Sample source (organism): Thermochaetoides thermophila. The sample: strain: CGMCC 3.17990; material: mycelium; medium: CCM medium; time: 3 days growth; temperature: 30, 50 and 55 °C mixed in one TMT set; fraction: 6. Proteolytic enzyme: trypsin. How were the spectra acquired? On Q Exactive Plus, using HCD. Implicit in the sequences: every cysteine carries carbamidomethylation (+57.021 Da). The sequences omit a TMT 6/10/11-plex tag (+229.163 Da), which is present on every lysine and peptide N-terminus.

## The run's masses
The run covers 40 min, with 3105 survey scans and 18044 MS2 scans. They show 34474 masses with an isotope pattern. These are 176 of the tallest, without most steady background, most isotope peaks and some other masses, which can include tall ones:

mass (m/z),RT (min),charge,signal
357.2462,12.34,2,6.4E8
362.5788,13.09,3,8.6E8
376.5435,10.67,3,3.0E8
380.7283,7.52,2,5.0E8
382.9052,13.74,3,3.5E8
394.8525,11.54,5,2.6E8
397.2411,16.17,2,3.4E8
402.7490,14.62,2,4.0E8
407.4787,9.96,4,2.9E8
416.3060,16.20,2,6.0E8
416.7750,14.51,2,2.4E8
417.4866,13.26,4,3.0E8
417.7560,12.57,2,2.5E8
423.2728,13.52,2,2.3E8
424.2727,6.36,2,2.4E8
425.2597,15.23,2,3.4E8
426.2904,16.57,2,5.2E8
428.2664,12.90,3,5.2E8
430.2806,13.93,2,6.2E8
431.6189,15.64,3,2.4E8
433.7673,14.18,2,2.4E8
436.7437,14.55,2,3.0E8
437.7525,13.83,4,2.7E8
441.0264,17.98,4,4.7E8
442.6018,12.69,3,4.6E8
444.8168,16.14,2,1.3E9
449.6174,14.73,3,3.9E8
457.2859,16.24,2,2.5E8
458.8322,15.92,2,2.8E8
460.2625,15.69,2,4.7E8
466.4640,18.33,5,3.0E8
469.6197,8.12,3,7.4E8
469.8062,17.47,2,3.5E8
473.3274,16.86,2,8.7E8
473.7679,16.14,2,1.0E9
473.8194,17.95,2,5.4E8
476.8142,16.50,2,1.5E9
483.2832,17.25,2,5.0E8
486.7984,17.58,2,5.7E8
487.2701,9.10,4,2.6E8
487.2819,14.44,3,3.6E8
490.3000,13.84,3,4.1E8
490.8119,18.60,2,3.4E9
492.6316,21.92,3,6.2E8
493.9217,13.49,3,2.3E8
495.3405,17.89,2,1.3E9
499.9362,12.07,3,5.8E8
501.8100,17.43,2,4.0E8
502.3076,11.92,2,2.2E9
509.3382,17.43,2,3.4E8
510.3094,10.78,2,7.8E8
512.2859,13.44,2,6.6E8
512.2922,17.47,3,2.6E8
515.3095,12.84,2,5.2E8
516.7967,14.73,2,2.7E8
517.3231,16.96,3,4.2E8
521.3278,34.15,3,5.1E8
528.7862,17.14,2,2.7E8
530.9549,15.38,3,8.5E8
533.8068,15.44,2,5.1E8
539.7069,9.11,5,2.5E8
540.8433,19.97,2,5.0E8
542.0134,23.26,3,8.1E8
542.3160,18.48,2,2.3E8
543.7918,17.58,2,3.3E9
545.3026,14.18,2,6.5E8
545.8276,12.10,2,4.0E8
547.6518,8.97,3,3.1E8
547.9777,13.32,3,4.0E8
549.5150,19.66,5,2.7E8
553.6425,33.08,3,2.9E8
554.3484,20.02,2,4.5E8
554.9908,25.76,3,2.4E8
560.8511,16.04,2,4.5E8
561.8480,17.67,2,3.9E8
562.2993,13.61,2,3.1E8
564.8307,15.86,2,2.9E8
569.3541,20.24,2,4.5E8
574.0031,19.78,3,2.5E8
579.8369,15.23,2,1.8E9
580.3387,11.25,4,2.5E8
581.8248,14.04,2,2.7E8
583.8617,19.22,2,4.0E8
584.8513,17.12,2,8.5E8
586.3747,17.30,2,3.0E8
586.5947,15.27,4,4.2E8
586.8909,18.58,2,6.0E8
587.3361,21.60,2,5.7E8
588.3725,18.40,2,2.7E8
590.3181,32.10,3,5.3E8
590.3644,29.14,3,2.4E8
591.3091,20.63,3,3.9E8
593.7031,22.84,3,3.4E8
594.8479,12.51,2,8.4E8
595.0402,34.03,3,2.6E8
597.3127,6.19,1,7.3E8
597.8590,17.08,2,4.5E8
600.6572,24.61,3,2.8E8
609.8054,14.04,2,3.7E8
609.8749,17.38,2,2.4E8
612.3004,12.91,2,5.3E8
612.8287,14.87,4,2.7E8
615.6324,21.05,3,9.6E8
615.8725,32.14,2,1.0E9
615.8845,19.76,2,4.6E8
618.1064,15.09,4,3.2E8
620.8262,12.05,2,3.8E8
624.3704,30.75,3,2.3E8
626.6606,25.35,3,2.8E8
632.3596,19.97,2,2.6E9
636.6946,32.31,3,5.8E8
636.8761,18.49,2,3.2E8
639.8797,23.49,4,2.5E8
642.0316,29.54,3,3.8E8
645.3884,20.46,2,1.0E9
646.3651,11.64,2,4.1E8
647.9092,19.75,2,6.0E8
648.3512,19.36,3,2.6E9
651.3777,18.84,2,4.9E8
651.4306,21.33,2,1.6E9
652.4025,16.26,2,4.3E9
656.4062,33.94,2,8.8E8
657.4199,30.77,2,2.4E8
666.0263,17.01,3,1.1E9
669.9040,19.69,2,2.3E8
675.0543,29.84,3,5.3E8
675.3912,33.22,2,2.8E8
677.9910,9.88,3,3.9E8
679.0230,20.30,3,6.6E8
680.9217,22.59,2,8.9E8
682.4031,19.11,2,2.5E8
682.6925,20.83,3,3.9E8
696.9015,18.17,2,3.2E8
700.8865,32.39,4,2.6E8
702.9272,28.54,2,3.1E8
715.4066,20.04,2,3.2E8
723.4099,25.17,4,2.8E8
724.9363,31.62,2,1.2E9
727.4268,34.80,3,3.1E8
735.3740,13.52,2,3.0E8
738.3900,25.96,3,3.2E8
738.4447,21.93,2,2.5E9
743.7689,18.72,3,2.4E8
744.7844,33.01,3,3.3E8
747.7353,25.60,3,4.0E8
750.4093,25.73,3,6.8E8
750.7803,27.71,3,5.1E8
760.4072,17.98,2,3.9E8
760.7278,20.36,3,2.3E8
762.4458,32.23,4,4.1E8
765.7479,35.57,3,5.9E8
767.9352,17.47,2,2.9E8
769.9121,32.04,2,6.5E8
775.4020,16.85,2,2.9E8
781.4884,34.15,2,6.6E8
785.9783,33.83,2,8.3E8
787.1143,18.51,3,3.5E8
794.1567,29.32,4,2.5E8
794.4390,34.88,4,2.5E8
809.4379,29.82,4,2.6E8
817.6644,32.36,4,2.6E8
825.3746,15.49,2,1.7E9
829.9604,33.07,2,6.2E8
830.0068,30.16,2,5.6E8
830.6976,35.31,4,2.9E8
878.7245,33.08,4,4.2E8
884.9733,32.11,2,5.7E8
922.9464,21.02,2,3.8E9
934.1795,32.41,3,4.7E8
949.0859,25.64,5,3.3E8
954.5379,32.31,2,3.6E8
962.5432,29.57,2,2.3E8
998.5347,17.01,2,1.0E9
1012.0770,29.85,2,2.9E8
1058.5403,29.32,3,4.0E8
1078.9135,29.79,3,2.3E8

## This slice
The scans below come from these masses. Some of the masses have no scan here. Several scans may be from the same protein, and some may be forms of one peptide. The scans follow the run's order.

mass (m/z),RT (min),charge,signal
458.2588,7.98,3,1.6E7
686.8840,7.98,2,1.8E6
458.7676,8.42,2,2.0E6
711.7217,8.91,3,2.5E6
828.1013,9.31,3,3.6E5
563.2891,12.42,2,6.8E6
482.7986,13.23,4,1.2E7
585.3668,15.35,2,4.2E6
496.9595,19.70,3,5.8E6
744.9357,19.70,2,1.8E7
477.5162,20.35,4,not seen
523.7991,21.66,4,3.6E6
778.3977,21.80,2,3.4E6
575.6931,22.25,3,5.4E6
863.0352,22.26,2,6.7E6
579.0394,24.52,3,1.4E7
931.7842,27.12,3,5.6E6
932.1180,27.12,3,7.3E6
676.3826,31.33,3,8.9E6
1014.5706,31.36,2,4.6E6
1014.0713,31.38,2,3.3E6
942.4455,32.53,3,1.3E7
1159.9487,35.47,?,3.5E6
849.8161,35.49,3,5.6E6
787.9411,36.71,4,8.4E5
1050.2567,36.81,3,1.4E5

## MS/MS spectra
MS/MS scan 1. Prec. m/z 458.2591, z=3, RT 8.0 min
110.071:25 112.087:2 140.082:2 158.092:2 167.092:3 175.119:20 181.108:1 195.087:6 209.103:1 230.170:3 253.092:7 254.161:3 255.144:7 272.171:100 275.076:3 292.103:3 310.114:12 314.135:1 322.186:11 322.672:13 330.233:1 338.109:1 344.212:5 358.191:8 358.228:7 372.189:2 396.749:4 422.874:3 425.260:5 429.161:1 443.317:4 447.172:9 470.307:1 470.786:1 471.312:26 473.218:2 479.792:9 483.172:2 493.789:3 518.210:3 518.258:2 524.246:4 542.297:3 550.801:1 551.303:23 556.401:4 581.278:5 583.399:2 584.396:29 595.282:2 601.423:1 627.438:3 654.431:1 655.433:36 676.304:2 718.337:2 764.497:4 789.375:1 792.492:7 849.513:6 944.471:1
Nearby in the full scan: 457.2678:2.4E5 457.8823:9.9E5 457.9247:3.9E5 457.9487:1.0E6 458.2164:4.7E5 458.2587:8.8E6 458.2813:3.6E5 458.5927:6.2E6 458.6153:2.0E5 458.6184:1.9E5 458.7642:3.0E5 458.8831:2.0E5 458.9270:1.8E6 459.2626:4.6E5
Suggested sequence: GALIAHGHDPR
Match confidence: near certain, 99%
Lower-ranked matches: none found
Fragment annotation: 175.119 y1; 272.171 y2; 581.278 y5; 718.337 y6; 789.375 y7; 358.228 b2; 471.312 b3; 584.396 b4; 655.433 b5; 792.492 b6; 396.749 b6++; 849.513 b7; 425.260 b7++; 493.789 b8++; 551.303 b9++; 158.092 y1-NH3; 254.161 y2-H2O; 255.144 y2-NH3; 542.297 b9-H2O++; 330.233 a2; 443.317 a3; 556.401 a4; 627.438 a5; 764.497 a6; 167.092 internal HG-CO; 181.108 internal AH-CO; 195.087 internal HG; 209.103 internal AH; 253.092 internal HD; 310.114 internal GHD; 322.186 internal IAH; 447.172 internal HGHD; 110.071 immonium H; 112.087 immonium R-NH3; 230.170 intact tag

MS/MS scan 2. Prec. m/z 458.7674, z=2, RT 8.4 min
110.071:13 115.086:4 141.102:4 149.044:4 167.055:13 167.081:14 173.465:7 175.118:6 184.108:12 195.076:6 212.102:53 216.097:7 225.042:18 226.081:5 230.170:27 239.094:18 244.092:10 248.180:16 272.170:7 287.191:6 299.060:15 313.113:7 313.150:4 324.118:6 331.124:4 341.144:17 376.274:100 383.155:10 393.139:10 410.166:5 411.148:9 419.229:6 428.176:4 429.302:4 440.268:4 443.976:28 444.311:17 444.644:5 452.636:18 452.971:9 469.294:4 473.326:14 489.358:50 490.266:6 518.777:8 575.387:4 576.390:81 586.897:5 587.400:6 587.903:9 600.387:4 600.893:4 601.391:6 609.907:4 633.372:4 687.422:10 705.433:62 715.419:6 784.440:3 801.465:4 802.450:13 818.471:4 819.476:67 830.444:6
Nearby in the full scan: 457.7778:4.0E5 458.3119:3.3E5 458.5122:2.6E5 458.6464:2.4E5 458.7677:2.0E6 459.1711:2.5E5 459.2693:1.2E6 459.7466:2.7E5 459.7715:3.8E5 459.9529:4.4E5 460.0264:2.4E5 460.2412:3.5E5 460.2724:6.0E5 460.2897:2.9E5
Suggested sequence: no peptide assigned

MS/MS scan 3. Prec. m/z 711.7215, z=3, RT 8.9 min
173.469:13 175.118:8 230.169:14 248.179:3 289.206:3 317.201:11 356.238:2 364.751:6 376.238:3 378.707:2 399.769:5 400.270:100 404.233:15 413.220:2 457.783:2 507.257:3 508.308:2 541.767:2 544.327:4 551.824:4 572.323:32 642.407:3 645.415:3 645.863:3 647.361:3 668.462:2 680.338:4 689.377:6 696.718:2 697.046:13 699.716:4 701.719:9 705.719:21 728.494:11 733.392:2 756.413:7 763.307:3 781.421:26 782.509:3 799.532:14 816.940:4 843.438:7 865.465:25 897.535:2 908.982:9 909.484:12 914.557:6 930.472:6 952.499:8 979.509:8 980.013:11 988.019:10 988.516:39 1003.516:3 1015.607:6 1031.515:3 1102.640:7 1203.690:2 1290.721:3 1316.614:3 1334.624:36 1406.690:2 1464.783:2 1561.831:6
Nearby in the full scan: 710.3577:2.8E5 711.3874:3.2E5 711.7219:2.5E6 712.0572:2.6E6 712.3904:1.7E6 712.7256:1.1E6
Suggested sequence: SSPAPSSSTSTDAPVKR
Match confidence: near certain, 99%
Lower-ranked matches: none found
Fragment annotation: 175.118 y1; 728.494 y4; 364.751 y4++; 799.532 y5; 400.270 y5++; 914.557 y6; 457.783 y6++; 1015.607 y7; 508.308 y7++; 1102.640 y8; 551.824 y8++; 1203.690 y9; 1290.721 y10; 645.863 y10++; 689.377 y11++; 1464.783 y12; 1561.831 y13; 781.421 y13++; 816.940 y14++; 865.465 y15++; 908.982 y16++; 317.201 b1; 404.233 b2; 572.323 b4; 756.413 b6; 843.438 b7; 930.472 b8; 1031.515 b9; 1334.624 b12; 980.013 b16++; 356.238 y4-NH3++; 782.509 y5-NH3; 897.535 y6-NH3; 1316.614 b12-H2O; 289.206 a1; 376.238 a2; 544.327 a4; 1003.516 a9; 705.719 prec-H2O+++; 230.169 intact tag; 909.484 y16++ isotope

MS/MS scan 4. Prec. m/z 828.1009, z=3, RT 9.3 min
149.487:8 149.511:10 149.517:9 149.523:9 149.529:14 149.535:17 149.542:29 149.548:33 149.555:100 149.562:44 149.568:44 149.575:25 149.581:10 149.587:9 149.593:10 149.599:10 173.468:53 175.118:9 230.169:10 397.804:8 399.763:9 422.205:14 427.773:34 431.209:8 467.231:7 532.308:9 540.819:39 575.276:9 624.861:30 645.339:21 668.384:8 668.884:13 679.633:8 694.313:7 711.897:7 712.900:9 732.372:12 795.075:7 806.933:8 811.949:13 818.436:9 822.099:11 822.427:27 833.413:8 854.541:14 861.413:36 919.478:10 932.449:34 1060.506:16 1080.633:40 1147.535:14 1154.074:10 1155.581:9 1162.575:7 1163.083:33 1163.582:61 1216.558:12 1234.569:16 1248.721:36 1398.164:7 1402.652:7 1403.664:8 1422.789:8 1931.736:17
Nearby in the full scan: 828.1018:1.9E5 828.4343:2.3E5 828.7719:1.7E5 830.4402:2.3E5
Suggested sequence: GETQSEAQSSPAPEGPPAKR
Match confidence: near certain, 99%
Lower-ranked matches: none found
Fragment annotation: 175.118 y1; 854.541 y6; 427.773 y6++; 1080.633 y8; 540.819 y8++; 1248.721 y10; 624.861 y10++; 668.384 y11++; 1422.789 y12; 711.897 y12++; 919.478 y16++; 645.339 b4; 732.372 b5; 861.413 b6; 932.449 b7; 1060.506 b8; 1147.535 b9; 1234.569 b10; 1402.652 b12; 532.308 y8-NH3++; 1216.558 b10-H2O; 833.413 a6; 822.099 prec-H2O+++; 822.427 prec-NH3+++; 230.169 intact tag; 1403.664 b12 isotope

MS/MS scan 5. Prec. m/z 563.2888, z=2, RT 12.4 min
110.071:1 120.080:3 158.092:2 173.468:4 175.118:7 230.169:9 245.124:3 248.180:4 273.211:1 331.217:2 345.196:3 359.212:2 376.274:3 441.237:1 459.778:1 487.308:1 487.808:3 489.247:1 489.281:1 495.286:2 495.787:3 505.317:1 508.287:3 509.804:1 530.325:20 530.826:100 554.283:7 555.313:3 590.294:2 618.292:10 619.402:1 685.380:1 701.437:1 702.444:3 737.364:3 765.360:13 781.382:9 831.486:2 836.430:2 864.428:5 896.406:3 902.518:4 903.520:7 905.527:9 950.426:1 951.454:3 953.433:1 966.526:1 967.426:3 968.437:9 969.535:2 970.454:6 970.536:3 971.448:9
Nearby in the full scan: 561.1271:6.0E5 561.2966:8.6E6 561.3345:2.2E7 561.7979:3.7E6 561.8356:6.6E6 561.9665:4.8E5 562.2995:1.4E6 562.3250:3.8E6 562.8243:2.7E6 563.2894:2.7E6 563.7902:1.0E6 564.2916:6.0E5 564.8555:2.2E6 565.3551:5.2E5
Suggested sequence: DGSEFVSR
Match confidence: near certain, 99%
Lower-ranked matches: none found
Fragment annotation: 175.118 y1; 508.287 y4; 781.382 y7; 345.196 b1; 489.247 b3; 618.292 b4; 765.360 b5; 864.428 b6; 951.454 b7; 158.092 y1-NH3; 245.124 y2-NH3; 590.294 a4; 737.364 a5; 836.430 a6; 554.283 prec-H2O++; 120.080 immonium F; 230.169 intact tag

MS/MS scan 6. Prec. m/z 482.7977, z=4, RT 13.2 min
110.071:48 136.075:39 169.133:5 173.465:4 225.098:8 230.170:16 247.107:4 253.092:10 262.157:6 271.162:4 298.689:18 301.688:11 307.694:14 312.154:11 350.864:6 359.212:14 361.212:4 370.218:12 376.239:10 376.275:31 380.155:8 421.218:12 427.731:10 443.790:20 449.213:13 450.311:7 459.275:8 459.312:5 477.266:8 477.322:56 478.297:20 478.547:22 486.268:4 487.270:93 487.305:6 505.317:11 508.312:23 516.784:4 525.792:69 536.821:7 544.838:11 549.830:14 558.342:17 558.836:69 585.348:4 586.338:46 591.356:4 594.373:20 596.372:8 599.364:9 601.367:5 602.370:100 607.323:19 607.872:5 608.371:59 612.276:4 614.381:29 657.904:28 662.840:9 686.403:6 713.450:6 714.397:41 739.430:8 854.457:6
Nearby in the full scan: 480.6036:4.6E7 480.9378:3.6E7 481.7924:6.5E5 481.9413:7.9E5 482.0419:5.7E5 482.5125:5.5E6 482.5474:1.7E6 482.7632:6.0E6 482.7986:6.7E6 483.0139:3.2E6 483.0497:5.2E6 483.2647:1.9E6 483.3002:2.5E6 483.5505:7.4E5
Suggested sequence: LKADETVVHTK
Match confidence: near certain, 99%
Lower-ranked matches: none found
Fragment annotation: 376.275 y1; 477.322 y2; 614.381 y3; 307.694 y3++; 713.450 y4; 443.790 b4++; 508.312 b5++; 558.836 b6++; 608.371 b7++; 657.904 b8++; 459.312 y2-H2O; 596.372 y3-H2O; 298.689 y3-H2O++; 549.830 b6-H2O++; 599.364 b7-H2O++; 478.297 prec-H2O++++; 478.547 prec-NH3++++; 110.071 immonium H; 230.170 intact tag

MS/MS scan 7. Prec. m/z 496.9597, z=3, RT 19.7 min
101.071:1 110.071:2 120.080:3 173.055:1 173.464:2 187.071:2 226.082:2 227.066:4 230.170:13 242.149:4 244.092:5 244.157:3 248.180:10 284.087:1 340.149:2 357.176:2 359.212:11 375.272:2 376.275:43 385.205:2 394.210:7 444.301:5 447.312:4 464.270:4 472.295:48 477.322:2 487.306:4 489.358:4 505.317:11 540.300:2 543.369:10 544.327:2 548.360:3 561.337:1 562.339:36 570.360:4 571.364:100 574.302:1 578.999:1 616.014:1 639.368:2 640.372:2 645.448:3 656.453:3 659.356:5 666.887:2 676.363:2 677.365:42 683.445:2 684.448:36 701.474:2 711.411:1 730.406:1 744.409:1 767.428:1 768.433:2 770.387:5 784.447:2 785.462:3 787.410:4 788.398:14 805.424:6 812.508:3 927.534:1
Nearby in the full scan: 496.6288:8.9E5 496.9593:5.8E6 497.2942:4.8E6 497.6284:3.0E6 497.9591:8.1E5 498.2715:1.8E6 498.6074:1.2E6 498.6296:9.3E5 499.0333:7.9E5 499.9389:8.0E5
Suggested sequence: ELVLQDGEK
Match confidence: near certain, 99%
Lower-ranked matches: none found
Fragment annotation: 376.275 y1; 505.317 y2; 562.339 y3; 677.365 y4; 805.424 y5; 359.212 b1; 472.295 b2; 571.364 b3; 684.448 b4; 812.508 b5; 927.534 b6; 487.306 y2-H2O; 244.157 y2-H2O++; 544.327 y3-H2O; 659.356 y4-H2O; 787.410 y5-H2O; 788.398 y5-NH3; 394.210 y5-H2O++; 444.301 a2; 543.369 a3; 656.453 a4; 173.055 internal DG; 187.071 internal GE; 242.149 internal LQ; 244.092 internal QD; 357.176 internal LQD; 101.071 immonium Q; 230.170 intact tag

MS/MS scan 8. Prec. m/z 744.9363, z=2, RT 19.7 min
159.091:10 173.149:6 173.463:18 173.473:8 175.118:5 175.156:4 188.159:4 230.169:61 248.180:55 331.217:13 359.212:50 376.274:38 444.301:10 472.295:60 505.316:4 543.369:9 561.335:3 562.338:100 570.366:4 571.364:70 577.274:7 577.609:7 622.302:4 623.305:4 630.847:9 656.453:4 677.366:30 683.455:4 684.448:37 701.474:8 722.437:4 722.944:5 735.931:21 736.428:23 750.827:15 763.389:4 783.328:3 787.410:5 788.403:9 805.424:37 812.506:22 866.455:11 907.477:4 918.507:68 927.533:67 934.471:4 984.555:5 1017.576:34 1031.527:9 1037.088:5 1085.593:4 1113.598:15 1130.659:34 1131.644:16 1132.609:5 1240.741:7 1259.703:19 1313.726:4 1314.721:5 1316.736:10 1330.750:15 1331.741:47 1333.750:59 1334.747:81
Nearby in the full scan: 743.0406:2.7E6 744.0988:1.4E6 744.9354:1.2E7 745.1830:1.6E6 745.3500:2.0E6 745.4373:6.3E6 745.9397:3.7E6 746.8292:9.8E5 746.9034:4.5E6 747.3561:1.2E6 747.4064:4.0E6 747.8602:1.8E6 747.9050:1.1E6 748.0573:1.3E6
The same neutral mass as scan 7, at another charge and at about the same time. Shared peaks include that scan's b4, b5, b6, y1, y2, y3, y4 and y5.
Suggested sequence: ELVLQDGEK
Match confidence: near certain, 99%
Lower-ranked matches: none found
Fragment annotation: 376.274 y1; 505.316 y2; 562.338 y3; 677.366 y4; 805.424 y5; 918.507 y6; 1017.576 y7; 1130.659 y8; 359.212 b1; 472.295 b2; 571.364 b3; 684.448 b4; 812.506 b5; 927.533 b6; 984.555 b7; 1113.598 b8; 787.410 y5-H2O; 788.403 y5-NH3; 331.217 a1; 444.301 a2; 543.369 a3; 656.453 a4; 735.931 prec-H2O++; 736.428 prec-NH3++; 230.169 intact tag

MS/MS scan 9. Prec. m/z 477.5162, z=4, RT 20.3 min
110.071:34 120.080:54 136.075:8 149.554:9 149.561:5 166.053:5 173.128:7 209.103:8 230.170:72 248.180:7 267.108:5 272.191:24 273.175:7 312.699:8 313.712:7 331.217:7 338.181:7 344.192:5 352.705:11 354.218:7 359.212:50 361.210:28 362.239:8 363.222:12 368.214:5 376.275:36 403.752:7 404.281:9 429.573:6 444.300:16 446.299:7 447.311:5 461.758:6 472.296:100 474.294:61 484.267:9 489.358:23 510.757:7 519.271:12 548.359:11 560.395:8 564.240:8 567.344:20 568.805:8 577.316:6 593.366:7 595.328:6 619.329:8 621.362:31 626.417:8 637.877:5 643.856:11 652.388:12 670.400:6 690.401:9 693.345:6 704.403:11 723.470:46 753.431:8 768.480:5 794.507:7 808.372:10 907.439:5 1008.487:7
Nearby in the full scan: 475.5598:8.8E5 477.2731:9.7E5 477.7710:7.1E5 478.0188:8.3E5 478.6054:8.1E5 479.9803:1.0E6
Suggested sequence: MLFPEEHAPHLK
Match confidence: very likely, 90%
Lower-ranked matches: none found
Fragment annotation: 376.275 y1; 489.358 y2; 626.417 y3; 313.712 y3++; 723.470 y4; 362.239 y4++; 794.507 y5; 595.328 y8++; 643.856 y9++; 429.573 y9+++; 361.210 b1; 474.294 b2; 621.362 b3; 446.299 a2; 593.366 a3; 564.240 internal PEEHA; 110.071 immonium H; 120.080 immonium F; 230.170 intact tag

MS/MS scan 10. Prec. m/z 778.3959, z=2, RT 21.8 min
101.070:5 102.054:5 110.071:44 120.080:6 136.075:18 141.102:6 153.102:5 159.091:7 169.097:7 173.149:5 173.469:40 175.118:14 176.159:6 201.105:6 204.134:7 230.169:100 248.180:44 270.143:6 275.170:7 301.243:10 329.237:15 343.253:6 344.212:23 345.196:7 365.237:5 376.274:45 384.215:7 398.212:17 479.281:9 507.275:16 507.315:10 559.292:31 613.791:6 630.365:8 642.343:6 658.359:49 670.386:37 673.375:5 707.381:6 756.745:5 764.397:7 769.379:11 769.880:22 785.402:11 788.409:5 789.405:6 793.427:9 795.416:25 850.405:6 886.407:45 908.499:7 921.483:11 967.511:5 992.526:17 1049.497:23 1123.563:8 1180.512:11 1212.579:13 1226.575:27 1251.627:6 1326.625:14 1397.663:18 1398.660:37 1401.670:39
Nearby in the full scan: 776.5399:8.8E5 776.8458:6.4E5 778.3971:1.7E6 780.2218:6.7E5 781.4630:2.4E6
Suggested sequence: NYYTDYMK
Match confidence: near certain, 99%
Lower-ranked matches: none found
Fragment annotation: 376.274 y1; 507.315 y2; 785.402 y4; 1212.579 y7; 344.212 b1; 507.275 b2; 886.407 b5; 1180.512 b7; 479.281 a2; 642.343 a3; 769.379 prec-H2O++; 769.880 prec-NH3++; 136.075 immonium Y; 230.169 intact tag

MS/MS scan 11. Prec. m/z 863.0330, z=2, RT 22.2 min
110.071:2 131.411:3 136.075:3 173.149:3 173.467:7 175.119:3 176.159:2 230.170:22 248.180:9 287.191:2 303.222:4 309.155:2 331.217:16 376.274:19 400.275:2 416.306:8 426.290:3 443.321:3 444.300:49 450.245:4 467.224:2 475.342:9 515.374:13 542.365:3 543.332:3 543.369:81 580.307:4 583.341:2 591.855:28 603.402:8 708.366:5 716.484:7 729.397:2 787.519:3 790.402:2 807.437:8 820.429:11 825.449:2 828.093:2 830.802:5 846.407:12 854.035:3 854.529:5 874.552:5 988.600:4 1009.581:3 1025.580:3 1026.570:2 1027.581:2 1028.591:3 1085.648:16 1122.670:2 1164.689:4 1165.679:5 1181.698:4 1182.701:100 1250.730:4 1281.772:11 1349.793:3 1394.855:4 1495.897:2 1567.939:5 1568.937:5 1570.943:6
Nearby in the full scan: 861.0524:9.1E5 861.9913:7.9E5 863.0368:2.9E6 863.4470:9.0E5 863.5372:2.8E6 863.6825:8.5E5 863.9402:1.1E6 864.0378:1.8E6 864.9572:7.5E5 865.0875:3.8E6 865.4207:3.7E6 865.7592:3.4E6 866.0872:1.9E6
Suggested sequence: TIVPPNSALQVK
Match confidence: near certain, 99%
Lower-ranked matches: none found
Fragment annotation: 376.274 y1; 475.342 y2; 603.402 y3; 716.484 y4; 787.519 y5; 874.552 y6; 988.600 y7; 1085.648 y8; 543.332 y8++; 1182.701 y9; 591.855 y9++; 1281.772 y10; 1394.855 y11; 331.217 b1; 444.300 b2; 543.369 b3; 1009.581 b8; 1122.670 b9; 1250.730 b10; 1349.793 b11; 1164.689 y9-H2O; 1165.679 y9-NH3; 583.341 y9-NH3++; 426.290 b2-H2O; 303.222 a1; 416.306 a2; 515.374 a3; 854.035 prec-H2O++; 854.529 prec-NH3++; 309.155 internal PPN; 467.224 internal PPNSA; 580.307 internal PPNSAL; 230.170 intact tag

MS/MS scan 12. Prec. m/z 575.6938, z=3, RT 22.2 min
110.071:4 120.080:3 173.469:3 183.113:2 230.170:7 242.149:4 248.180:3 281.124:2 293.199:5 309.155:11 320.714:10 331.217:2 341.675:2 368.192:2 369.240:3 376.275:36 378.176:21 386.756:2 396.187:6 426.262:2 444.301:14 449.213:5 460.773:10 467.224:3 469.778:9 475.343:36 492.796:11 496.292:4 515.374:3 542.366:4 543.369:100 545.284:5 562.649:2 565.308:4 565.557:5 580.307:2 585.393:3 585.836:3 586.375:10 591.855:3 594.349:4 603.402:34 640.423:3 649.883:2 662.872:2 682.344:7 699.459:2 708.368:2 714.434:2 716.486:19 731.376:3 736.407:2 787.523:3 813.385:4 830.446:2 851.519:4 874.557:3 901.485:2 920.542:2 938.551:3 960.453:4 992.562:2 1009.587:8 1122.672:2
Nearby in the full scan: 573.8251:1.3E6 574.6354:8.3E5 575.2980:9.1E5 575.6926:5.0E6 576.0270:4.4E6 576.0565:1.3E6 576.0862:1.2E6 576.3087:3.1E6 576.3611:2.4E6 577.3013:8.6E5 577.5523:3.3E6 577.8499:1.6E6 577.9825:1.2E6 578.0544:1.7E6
Same neutral mass as scan 11, at another charge and at about the same time. Shared peaks include scan 11's b9, y1, y2, y3, y4, y5, y6 and y9++.
Suggested sequence: TIVPPNSALQVK
Match confidence: near certain, 99%
Lower-ranked matches: none found
Fragment annotation: 376.275 y1; 475.343 y2; 603.402 y3; 716.486 y4; 787.523 y5; 874.557 y6; 591.855 y9++; 331.217 b1; 444.301 b2; 543.369 b3; 640.423 b4; 851.519 b6; 938.551 b7; 1009.587 b8; 1122.672 b9; 585.393 y3-H2O; 586.375 y3-NH3; 699.459 y4-NH3; 920.542 b7-H2O; 992.562 b8-NH3; 515.374 a3; 242.149 internal LQ; 309.155 internal PPN; 396.187 internal PPNS; 467.224 internal PPNSA; 580.307 internal PPNSAL; 230.170 intact tag

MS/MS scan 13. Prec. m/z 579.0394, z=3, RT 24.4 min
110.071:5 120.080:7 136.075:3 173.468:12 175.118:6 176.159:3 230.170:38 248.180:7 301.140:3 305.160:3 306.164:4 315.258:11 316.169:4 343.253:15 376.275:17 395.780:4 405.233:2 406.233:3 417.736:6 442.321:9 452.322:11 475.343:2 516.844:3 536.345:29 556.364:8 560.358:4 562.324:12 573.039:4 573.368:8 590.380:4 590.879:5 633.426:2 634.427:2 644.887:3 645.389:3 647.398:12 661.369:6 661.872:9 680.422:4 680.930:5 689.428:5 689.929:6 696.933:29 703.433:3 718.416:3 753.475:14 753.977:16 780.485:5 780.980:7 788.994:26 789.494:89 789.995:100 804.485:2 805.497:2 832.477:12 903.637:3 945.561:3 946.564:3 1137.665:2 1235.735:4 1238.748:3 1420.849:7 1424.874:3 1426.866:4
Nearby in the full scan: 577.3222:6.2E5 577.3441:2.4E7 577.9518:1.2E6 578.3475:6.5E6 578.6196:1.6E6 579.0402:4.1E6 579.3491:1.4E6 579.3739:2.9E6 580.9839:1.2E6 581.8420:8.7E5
Suggested sequence: IVNFELGKK
Match confidence: near certain, 99%
Lower-ranked matches: none found
Fragment annotation: 376.275 y1; 395.780 y3++; 903.637 y4; 452.322 y4++; 516.844 y5++; 590.380 y6++; 647.398 y7++; 696.933 y8++; 343.253 b1; 442.321 b2; 556.364 b3; 703.433 b4; 832.477 b5; 945.561 b6; 680.422 b8++; 315.258 a1; 804.485 a5; 573.039 prec-H2O+++; 573.368 prec-NH3+++; 120.080 immonium F; 230.170 intact tag; 590.879 y6++ isotope; 680.930 b8++ isotope; 946.564 b6 isotope

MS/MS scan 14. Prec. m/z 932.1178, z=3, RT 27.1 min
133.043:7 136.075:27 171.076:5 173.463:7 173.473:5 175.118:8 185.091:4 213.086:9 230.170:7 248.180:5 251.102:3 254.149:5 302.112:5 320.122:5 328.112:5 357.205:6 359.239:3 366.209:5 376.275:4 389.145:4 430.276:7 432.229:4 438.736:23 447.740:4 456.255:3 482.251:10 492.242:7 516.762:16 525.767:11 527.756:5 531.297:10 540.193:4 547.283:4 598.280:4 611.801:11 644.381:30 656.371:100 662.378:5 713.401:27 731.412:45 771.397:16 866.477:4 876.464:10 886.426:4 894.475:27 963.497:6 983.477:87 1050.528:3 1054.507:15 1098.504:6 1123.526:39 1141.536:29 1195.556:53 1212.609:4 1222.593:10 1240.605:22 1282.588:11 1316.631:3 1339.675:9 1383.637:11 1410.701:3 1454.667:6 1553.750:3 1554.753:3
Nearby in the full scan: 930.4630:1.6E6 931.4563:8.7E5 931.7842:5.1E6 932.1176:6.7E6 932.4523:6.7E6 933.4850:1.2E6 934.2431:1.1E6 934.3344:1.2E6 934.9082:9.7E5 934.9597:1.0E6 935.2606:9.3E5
Suggested sequence: SDVLSYCSVVATSPDPDDPEAALR via the M+1 peak
Match confidence: near certain, 99%
Lower-ranked matches: none found
Fragment annotation: 175.118 y1; 359.239 y3; 430.276 y4; 656.371 y6; 771.397 y7; 886.426 y8; 983.477 y9; 492.242 y9++; 1098.504 y10; 1195.556 y11; 598.280 y11++; 1282.588 y12; 1383.637 y13; 1454.667 y14; 1553.750 y15; 432.229 b2; 531.297 b3; 644.381 b4; 731.412 b5; 894.475 b6; 1054.507 b7; 1141.536 b8; 1240.605 b9; 1339.675 b10; 1410.701 b11; 713.401 b5-H2O; 876.464 b6-H2O; 1123.526 b8-H2O; 1222.593 b9-H2O; 866.477 a6; 1212.609 a9; 185.091 internal SP; 213.086 internal PD; 251.102 internal SY; 328.112 internal DPD; 540.193 internal PDPDD; 133.043 immonium C(cam); 136.075 immonium Y; 230.170 intact tag; 1554.753 y15 isotope

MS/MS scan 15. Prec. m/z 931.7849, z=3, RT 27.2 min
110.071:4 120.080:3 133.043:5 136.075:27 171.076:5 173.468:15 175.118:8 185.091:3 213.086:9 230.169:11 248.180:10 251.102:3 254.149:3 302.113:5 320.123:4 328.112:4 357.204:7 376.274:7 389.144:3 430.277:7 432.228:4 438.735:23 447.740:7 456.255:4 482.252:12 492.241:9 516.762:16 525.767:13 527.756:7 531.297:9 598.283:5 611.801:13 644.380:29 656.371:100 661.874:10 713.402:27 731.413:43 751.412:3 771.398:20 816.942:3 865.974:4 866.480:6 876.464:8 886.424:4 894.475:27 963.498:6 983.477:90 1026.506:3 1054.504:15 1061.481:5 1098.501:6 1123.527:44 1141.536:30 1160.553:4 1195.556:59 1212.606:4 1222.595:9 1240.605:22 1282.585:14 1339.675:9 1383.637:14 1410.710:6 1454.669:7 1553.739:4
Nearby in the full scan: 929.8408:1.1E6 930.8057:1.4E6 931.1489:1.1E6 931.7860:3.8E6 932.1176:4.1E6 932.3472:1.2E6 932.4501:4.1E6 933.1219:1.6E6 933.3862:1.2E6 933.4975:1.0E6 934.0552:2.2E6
Suggested sequence: SDVLSYCSVVATSPDPDDPEAALR
Match confidence: near certain, 99%
Lower-ranked matches: none found
Fragment annotation: 175.118 y1; 430.277 y4; 656.371 y6; 771.398 y7; 886.424 y8; 983.477 y9; 492.241 y9++; 1098.501 y10; 1195.556 y11; 598.283 y11++; 1282.585 y12; 1383.637 y13; 1454.669 y14; 1553.739 y15; 432.228 b2; 531.297 b3; 644.380 b4; 731.413 b5; 894.475 b6; 1054.504 b7; 1141.536 b8; 1240.605 b9; 1339.675 b10; 1410.710 b11; 713.402 b5-H2O; 876.464 b6-H2O; 1123.527 b8-H2O; 1222.595 b9-H2O; 866.480 a6; 1026.506 a7; 1212.606 a9; 185.091 internal SP; 213.086 internal PD; 251.102 internal SY; 328.112 internal DPD; 133.043 immonium C(cam); 136.075 immonium Y; 230.169 intact tag

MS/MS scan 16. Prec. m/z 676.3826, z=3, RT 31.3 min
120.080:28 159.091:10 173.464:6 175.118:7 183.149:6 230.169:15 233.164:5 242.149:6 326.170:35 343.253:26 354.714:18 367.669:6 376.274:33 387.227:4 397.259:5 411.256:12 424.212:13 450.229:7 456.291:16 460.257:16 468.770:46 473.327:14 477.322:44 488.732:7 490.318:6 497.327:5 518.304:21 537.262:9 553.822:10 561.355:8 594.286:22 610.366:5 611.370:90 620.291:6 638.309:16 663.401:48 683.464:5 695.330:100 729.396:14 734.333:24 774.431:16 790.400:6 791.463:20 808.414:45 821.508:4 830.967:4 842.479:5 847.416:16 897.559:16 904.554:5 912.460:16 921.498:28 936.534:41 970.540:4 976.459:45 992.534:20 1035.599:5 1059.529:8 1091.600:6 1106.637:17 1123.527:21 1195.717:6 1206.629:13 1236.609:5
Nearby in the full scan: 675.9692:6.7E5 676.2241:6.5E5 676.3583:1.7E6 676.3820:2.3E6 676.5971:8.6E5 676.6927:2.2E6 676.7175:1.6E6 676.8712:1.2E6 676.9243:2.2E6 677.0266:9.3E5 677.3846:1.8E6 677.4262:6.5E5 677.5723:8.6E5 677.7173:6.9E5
Suggested sequence: IPGNPLDVAILGTSSSTR
Match confidence: near certain, 99%
Lower-ranked matches: none found
Fragment annotation: 175.118 y1; 450.229 y4; 537.262 y5; 638.309 y6; 695.330 y7; 808.414 y8; 921.498 y9; 992.534 y10; 1091.600 y11; 1206.629 y12; 343.253 b1; 497.327 b3; 611.370 b4; 821.508 b6; 936.534 b7; 1035.599 b8; 1106.637 b9; 790.400 y8-H2O; 326.170 internal PLD; 594.286 internal PGNPLD; 230.169 intact tag
Another precursor seems to contribute: M[Oxidation]QDNLEFLQWTK (3+, m/z 676.36): 376.274 y1; 477.322 y2; 620.291 b3; 663.401 y3; 734.333 b4; 791.463 y4; 847.416 b5; 976.459 b6; 1123.527 b7; 1236.609 b8

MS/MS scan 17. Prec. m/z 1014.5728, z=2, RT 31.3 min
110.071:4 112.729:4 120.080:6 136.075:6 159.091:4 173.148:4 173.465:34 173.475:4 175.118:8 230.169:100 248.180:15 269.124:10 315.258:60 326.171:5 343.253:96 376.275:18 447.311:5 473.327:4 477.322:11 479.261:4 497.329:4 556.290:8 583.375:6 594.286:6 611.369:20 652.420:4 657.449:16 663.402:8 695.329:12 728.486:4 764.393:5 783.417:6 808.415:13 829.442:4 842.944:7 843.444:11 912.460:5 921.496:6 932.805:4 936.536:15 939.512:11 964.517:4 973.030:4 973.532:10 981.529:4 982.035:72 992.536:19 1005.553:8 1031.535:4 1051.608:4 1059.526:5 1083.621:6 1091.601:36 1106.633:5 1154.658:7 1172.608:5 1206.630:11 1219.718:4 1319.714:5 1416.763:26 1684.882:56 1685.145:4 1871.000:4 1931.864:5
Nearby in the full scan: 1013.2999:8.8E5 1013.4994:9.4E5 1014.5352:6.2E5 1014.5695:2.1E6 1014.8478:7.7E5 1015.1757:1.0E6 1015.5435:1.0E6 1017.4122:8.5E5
Suggested sequence: IPGNPLDVAILGTSSSTR via the M+1 peak
Match confidence: near certain, 99%
Lower-ranked matches: none found
Fragment annotation: 175.118 y1; 695.329 y7; 808.415 y8; 921.496 y9; 992.536 y10; 1091.601 y11; 1206.630 y12; 1319.714 y13; 1416.763 y14; 1684.882 y17; 842.944 y17++; 343.253 b1; 497.329 b3; 611.369 b4; 936.536 b7; 1106.633 b9; 1219.718 b10; 315.258 a1; 583.375 a4; 1005.553 prec-NH3++; 269.124 internal PGN; 326.171 internal PLD; 479.261 internal PGNPL; 594.286 internal PGNPLD; 230.169 intact tag; 843.444 y17++ isotope

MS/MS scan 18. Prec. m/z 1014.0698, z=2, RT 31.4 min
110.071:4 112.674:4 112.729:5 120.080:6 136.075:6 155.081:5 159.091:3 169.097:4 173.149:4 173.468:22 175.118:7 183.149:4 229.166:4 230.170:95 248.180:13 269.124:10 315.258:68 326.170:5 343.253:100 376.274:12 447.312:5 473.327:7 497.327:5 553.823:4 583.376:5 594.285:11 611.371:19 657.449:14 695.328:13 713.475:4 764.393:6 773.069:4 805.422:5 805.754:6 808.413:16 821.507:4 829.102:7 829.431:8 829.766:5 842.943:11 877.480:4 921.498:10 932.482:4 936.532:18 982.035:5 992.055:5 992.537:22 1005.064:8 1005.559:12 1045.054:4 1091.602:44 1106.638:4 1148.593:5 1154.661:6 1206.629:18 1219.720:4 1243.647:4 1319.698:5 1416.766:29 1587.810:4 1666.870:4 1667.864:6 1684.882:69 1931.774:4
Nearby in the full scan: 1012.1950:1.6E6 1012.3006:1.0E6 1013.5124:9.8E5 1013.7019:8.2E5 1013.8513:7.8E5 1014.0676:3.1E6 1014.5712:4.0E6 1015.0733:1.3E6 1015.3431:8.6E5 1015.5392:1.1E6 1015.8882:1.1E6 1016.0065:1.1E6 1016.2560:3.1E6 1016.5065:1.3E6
Same neutral mass as scan 16, in a different charge state and at about the same time. Shared peaks include that scan's b9, y1, y7, y8, y9, y10, y11 and y12.
Suggested sequence: IPGNPLDVAILGTSSSTR
Match confidence: near certain, 99%
Lower-ranked matches: none found
Fragment annotation: 175.118 y1; 695.328 y7; 808.413 y8; 921.498 y9; 992.537 y10; 1091.602 y11; 1206.629 y12; 1416.766 y14; 1684.882 y17; 842.943 y17++; 343.253 b1; 497.327 b3; 611.371 b4; 821.507 b6; 936.532 b7; 1106.638 b9; 1219.720 b10; 1666.870 y17-H2O; 1667.864 y17-NH3; 315.258 a1; 583.376 a4; 1005.064 prec-H2O++; 1005.559 prec-NH3++; 155.081 internal PG; 269.124 internal PGN; 326.170 internal PLD; 594.285 internal PGNPLD; 230.170 intact tag

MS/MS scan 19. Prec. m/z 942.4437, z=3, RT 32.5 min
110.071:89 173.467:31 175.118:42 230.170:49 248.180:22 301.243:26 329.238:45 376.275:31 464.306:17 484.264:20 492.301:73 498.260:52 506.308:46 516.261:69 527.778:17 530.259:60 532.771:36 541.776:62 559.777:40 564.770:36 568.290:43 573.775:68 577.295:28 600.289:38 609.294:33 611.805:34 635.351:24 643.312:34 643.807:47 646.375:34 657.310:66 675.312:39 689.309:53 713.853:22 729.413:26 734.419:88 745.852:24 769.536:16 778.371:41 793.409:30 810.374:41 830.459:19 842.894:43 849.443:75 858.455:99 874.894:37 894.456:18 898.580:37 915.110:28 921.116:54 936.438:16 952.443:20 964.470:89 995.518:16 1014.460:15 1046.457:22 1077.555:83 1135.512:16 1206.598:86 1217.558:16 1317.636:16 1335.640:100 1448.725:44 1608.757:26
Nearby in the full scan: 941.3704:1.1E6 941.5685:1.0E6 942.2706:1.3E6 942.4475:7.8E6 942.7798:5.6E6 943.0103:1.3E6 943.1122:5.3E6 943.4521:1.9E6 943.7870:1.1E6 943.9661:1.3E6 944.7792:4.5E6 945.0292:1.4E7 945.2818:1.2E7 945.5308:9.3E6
Suggested sequence: VYPGM[Oxidation]EHSACLEELDDVEAFLR
Match confidence: near certain, 99%
Lower-ranked matches: none found
Fragment annotation: 175.118 y1; 506.308 y4; 635.351 y5; 734.419 y6; 849.443 y7; 964.470 y8; 1077.555 y9; 1206.598 y10; 1335.640 y11; 1448.725 y12; 1608.757 y13; 952.443 y16++; 329.238 b1; 492.301 b2; 646.375 b4; 793.409 b5; 530.259 b7++; 573.775 b8++; 609.294 b9++; 689.309 b10++; 745.852 b11++; 810.374 b12++; 874.894 b13++; 1046.457 b16++; 1317.636 y11-H2O; 729.413 b5-CH4SO; 858.455 b6-CH4SO; 995.518 b7-CH4SO; 564.770 b8-H2O++; 600.289 b9-H2O++; 301.243 a1; 464.306 a2; 921.116 prec-CH4SO+++; 936.438 prec-H2O+++; 110.071 immonium H; 230.170 intact tag

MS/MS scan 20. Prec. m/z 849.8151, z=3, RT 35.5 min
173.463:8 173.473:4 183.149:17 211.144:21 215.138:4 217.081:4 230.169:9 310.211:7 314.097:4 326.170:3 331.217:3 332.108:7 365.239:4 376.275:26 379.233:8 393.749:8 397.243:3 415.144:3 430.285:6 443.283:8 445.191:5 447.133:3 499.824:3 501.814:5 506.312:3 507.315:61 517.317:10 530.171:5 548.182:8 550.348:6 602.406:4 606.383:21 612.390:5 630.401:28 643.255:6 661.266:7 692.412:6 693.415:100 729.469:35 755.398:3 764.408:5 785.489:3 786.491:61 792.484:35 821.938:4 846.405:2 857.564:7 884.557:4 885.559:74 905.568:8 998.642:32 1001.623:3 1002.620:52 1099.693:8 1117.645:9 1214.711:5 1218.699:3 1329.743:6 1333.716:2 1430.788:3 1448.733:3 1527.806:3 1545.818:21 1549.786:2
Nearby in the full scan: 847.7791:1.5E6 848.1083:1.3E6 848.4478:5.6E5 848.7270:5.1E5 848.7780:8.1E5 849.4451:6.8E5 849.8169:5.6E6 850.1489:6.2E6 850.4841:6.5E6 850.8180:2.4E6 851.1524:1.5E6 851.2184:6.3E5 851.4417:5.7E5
Suggested sequence: TVSIVGVLTDDTDPLVSVMK
Match confidence: near certain, 99%
Lower-ranked matches: none found
Fragment annotation: 376.275 y1; 507.315 y2; 606.383 y3; 693.415 y4; 792.484 y5; 905.568 y6; 1002.620 y7; 501.814 y7++; 1117.645 y8; 1218.699 y9; 1333.716 y10; 1549.786 y12; 331.217 b1; 430.285 b2; 517.317 b3; 630.401 b4; 729.469 b5; 786.491 b6; 885.559 b7; 998.642 b8; 1099.693 b9; 1214.711 b10; 1329.743 b11; 1430.788 b12; 1545.818 b13; 612.390 b4-H2O; 1527.806 b13-H2O; 602.406 a4; 857.564 a7; 183.149 internal PL-CO; 211.144 internal PL; 215.138 internal LT; 217.081 internal TD; 310.211 internal PLV; 314.097 internal TDD-H2O; 326.170 internal DPL; 332.108 internal TDD; 397.243 internal PLVS; 445.191 internal LTDD; 447.133 internal DDTD; 230.169 intact tag

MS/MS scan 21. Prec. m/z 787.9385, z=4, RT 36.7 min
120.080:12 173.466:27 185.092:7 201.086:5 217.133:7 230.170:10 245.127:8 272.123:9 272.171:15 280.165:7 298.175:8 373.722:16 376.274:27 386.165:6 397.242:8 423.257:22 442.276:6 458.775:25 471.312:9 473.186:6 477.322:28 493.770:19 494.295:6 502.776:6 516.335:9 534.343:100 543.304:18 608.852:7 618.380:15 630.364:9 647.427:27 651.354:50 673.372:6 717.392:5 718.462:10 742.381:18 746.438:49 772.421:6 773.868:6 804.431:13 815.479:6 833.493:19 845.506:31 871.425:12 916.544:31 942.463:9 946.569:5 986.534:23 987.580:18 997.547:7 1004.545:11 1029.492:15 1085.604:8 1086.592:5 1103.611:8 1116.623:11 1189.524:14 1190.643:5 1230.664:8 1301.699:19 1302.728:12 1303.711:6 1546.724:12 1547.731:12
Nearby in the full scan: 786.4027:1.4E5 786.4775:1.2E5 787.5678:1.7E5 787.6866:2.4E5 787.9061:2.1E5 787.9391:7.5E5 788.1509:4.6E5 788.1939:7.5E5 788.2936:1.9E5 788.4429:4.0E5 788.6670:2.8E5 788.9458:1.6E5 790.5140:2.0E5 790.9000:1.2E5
Suggested sequence: QLFQVAAENAPSIVFIDEIDAIGTK via the M+1 peak
Match confidence: near certain, 98%
Lower-ranked matches: none found
Fragment annotation: 376.274 y1; 477.322 y2; 534.343 y3; 647.427 y4; 718.462 y5; 833.493 y6; 946.569 y7; 1190.643 y9; 471.312 b2; 618.380 b3; 746.438 b4; 845.506 b5; 916.544 b6; 987.580 b7; 1116.623 b8; 1230.664 b9; 1301.699 b10; 516.335 y3-H2O; 815.479 y6-H2O; 717.392 y11-NH3++; 185.092 internal PS; 201.086 internal AE; 272.123 internal AAE; 280.165 internal PSI-H2O; 298.175 internal PSI; 386.165 internal AAEN; 397.242 internal PSIV; 473.186 internal DEID; 120.080 immonium F; 230.170 intact tag

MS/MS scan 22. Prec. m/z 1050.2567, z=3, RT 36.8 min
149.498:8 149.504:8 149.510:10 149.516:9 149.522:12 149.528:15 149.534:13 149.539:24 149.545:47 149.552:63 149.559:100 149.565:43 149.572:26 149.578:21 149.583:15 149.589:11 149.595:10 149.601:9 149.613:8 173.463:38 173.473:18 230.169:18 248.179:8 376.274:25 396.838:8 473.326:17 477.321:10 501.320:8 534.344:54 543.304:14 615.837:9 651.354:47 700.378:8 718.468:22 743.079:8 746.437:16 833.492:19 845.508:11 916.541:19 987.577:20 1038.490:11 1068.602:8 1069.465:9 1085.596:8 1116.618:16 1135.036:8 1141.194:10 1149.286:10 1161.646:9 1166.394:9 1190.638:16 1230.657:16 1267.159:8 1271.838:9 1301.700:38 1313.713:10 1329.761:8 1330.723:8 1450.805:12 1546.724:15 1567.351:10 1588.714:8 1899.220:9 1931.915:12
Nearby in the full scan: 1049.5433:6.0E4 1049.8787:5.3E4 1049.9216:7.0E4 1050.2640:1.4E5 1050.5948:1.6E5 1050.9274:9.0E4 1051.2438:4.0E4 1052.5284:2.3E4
Suggested sequence: QLFQVAAENAPSIVFIDEIDAIGTK via the M+1 peak
Match confidence: very likely, 90%
Lower-ranked matches: none found
Fragment annotation: 376.274 y1; 477.321 y2; 534.344 y3; 718.468 y5; 833.492 y6; 1190.638 y9; 1450.805 y11; 746.437 b4; 845.508 b5; 916.541 b6; 987.577 b7; 1116.618 b8; 1230.657 b9; 1301.700 b10; 230.169 intact tag

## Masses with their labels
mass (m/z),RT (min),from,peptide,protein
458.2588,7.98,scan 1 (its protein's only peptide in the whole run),GALIAHGHDPR,aldehyde dehydrogenase (NAD(+)) (G0S195) (rests on one peptide)
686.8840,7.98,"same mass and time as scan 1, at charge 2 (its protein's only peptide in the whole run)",GALIAHGHDPR,aldehyde dehydrogenase (NAD(+)) (G0S195) (rests on one peptide)
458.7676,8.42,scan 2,not assigned,-
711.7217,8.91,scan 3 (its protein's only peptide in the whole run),SSPAPSSSTSTDAPVKR,Uncharacterized protein (G0S1E0) (rests on one peptide)
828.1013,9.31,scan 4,GETQSEAQSSPAPEGPPAKR,tRNA methyltransferase-like protein (G0SGP2)
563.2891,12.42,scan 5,DGSEFVSR,RNA recognition motif-containing protein (G0S5V0)
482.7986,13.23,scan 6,LKADETVVHTK,tRNA methyltransferase-like protein (G0SGP2)
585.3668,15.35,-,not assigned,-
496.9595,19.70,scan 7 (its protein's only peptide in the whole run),ELVLQDGEK,Fumarylacetoacetase (G0S971) (rests on one peptide)
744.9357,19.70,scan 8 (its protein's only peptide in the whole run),ELVLQDGEK,Fumarylacetoacetase (G0S971) (rests on one peptide)
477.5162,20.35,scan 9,MLFPEEHAPHLK,RNA recognition motif-containing protein (G0S5V0)
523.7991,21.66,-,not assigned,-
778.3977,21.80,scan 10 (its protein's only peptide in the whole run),NYYTDYMK,Putative actin-related protein (G0S519) (rests on one peptide)
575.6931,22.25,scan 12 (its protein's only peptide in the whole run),TIVPPNSALQVK,Endoplasmic reticulum lectin (G0RYW4) (rests on one peptide)
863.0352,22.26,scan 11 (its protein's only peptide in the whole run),TIVPPNSALQVK,Endoplasmic reticulum lectin (G0RYW4) (rests on one peptide)
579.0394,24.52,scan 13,IVNFELGKK,Acyl-protein thioesterase 1 (G0S154)
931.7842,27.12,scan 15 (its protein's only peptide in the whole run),SDVLSYCSVVATSPDPDDPEAALR,Caffeine-induced death protein Cid2 (G0S4M5) (rests on one peptide)
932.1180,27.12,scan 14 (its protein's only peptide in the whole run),SDVLSYCSVVATSPDPDDPEAALR via the M+1 peak,Caffeine-induced death protein Cid2 (G0S4M5) (rests on one peptide)
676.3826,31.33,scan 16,IPGNPLDVAILGTSSSTR,tRNA methyltransferase-like protein (G0SGP2)
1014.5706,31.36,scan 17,IPGNPLDVAILGTSSSTR via the M+1 peak,tRNA methyltransferase-like protein (G0SGP2)
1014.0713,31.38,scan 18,IPGNPLDVAILGTSSSTR,tRNA methyltransferase-like protein (G0SGP2)
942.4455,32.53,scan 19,VYPGM[Oxidation]EHSACLEELDDVEAFLR,Acyl-protein thioesterase 1 (G0S154)
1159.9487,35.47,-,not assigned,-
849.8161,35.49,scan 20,TVSIVGVLTDDTDPLVSVMK,26S proteasome regulatory subunit 4 homolog (G0SH60)
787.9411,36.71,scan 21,QLFQVAAENAPSIVFIDEIDAIGTK via the M+1 peak,26S proteasome regulatory subunit 4 homolog (G0SH60)
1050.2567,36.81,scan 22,QLFQVAAENAPSIVFIDEIDAIGTK via the M+1 peak,26S proteasome regulatory subunit 4 homolog (G0SH60)

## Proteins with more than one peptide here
- Scans 4, 6, 16, 17 and 18: 3 peptides of tRNA methyltransferase-like protein (CTHT_0067060, G0SGP2, Chaetomium thermophilum). These scans cover residues 46-65, 214-224 and 419-436 of its 505 residues.
- Scans 5 and 9: 2 peptides of RNA recognition motif-containing protein (CTHT_0033710, G0S5V0, Chaetomium thermophilum). These scans cover residues 1-12 and 146-153 of its 837 residues.
- Scans 13 and 19: 2 peptides of Acyl-protein thioesterase 1 (CTHT_0012390, G0S154, Chaetomium thermophilum). These scans cover residues 185-193 and 209-230 of its 245 residues.
- Scans 20, 21 and 22: 2 peptides of 26S proteasome regulatory subunit 4 homolog (CTHT_0068820, G0SH60, Chaetomium thermophilum). These scans cover residues 175-194 and 288-312 of its 459 residues.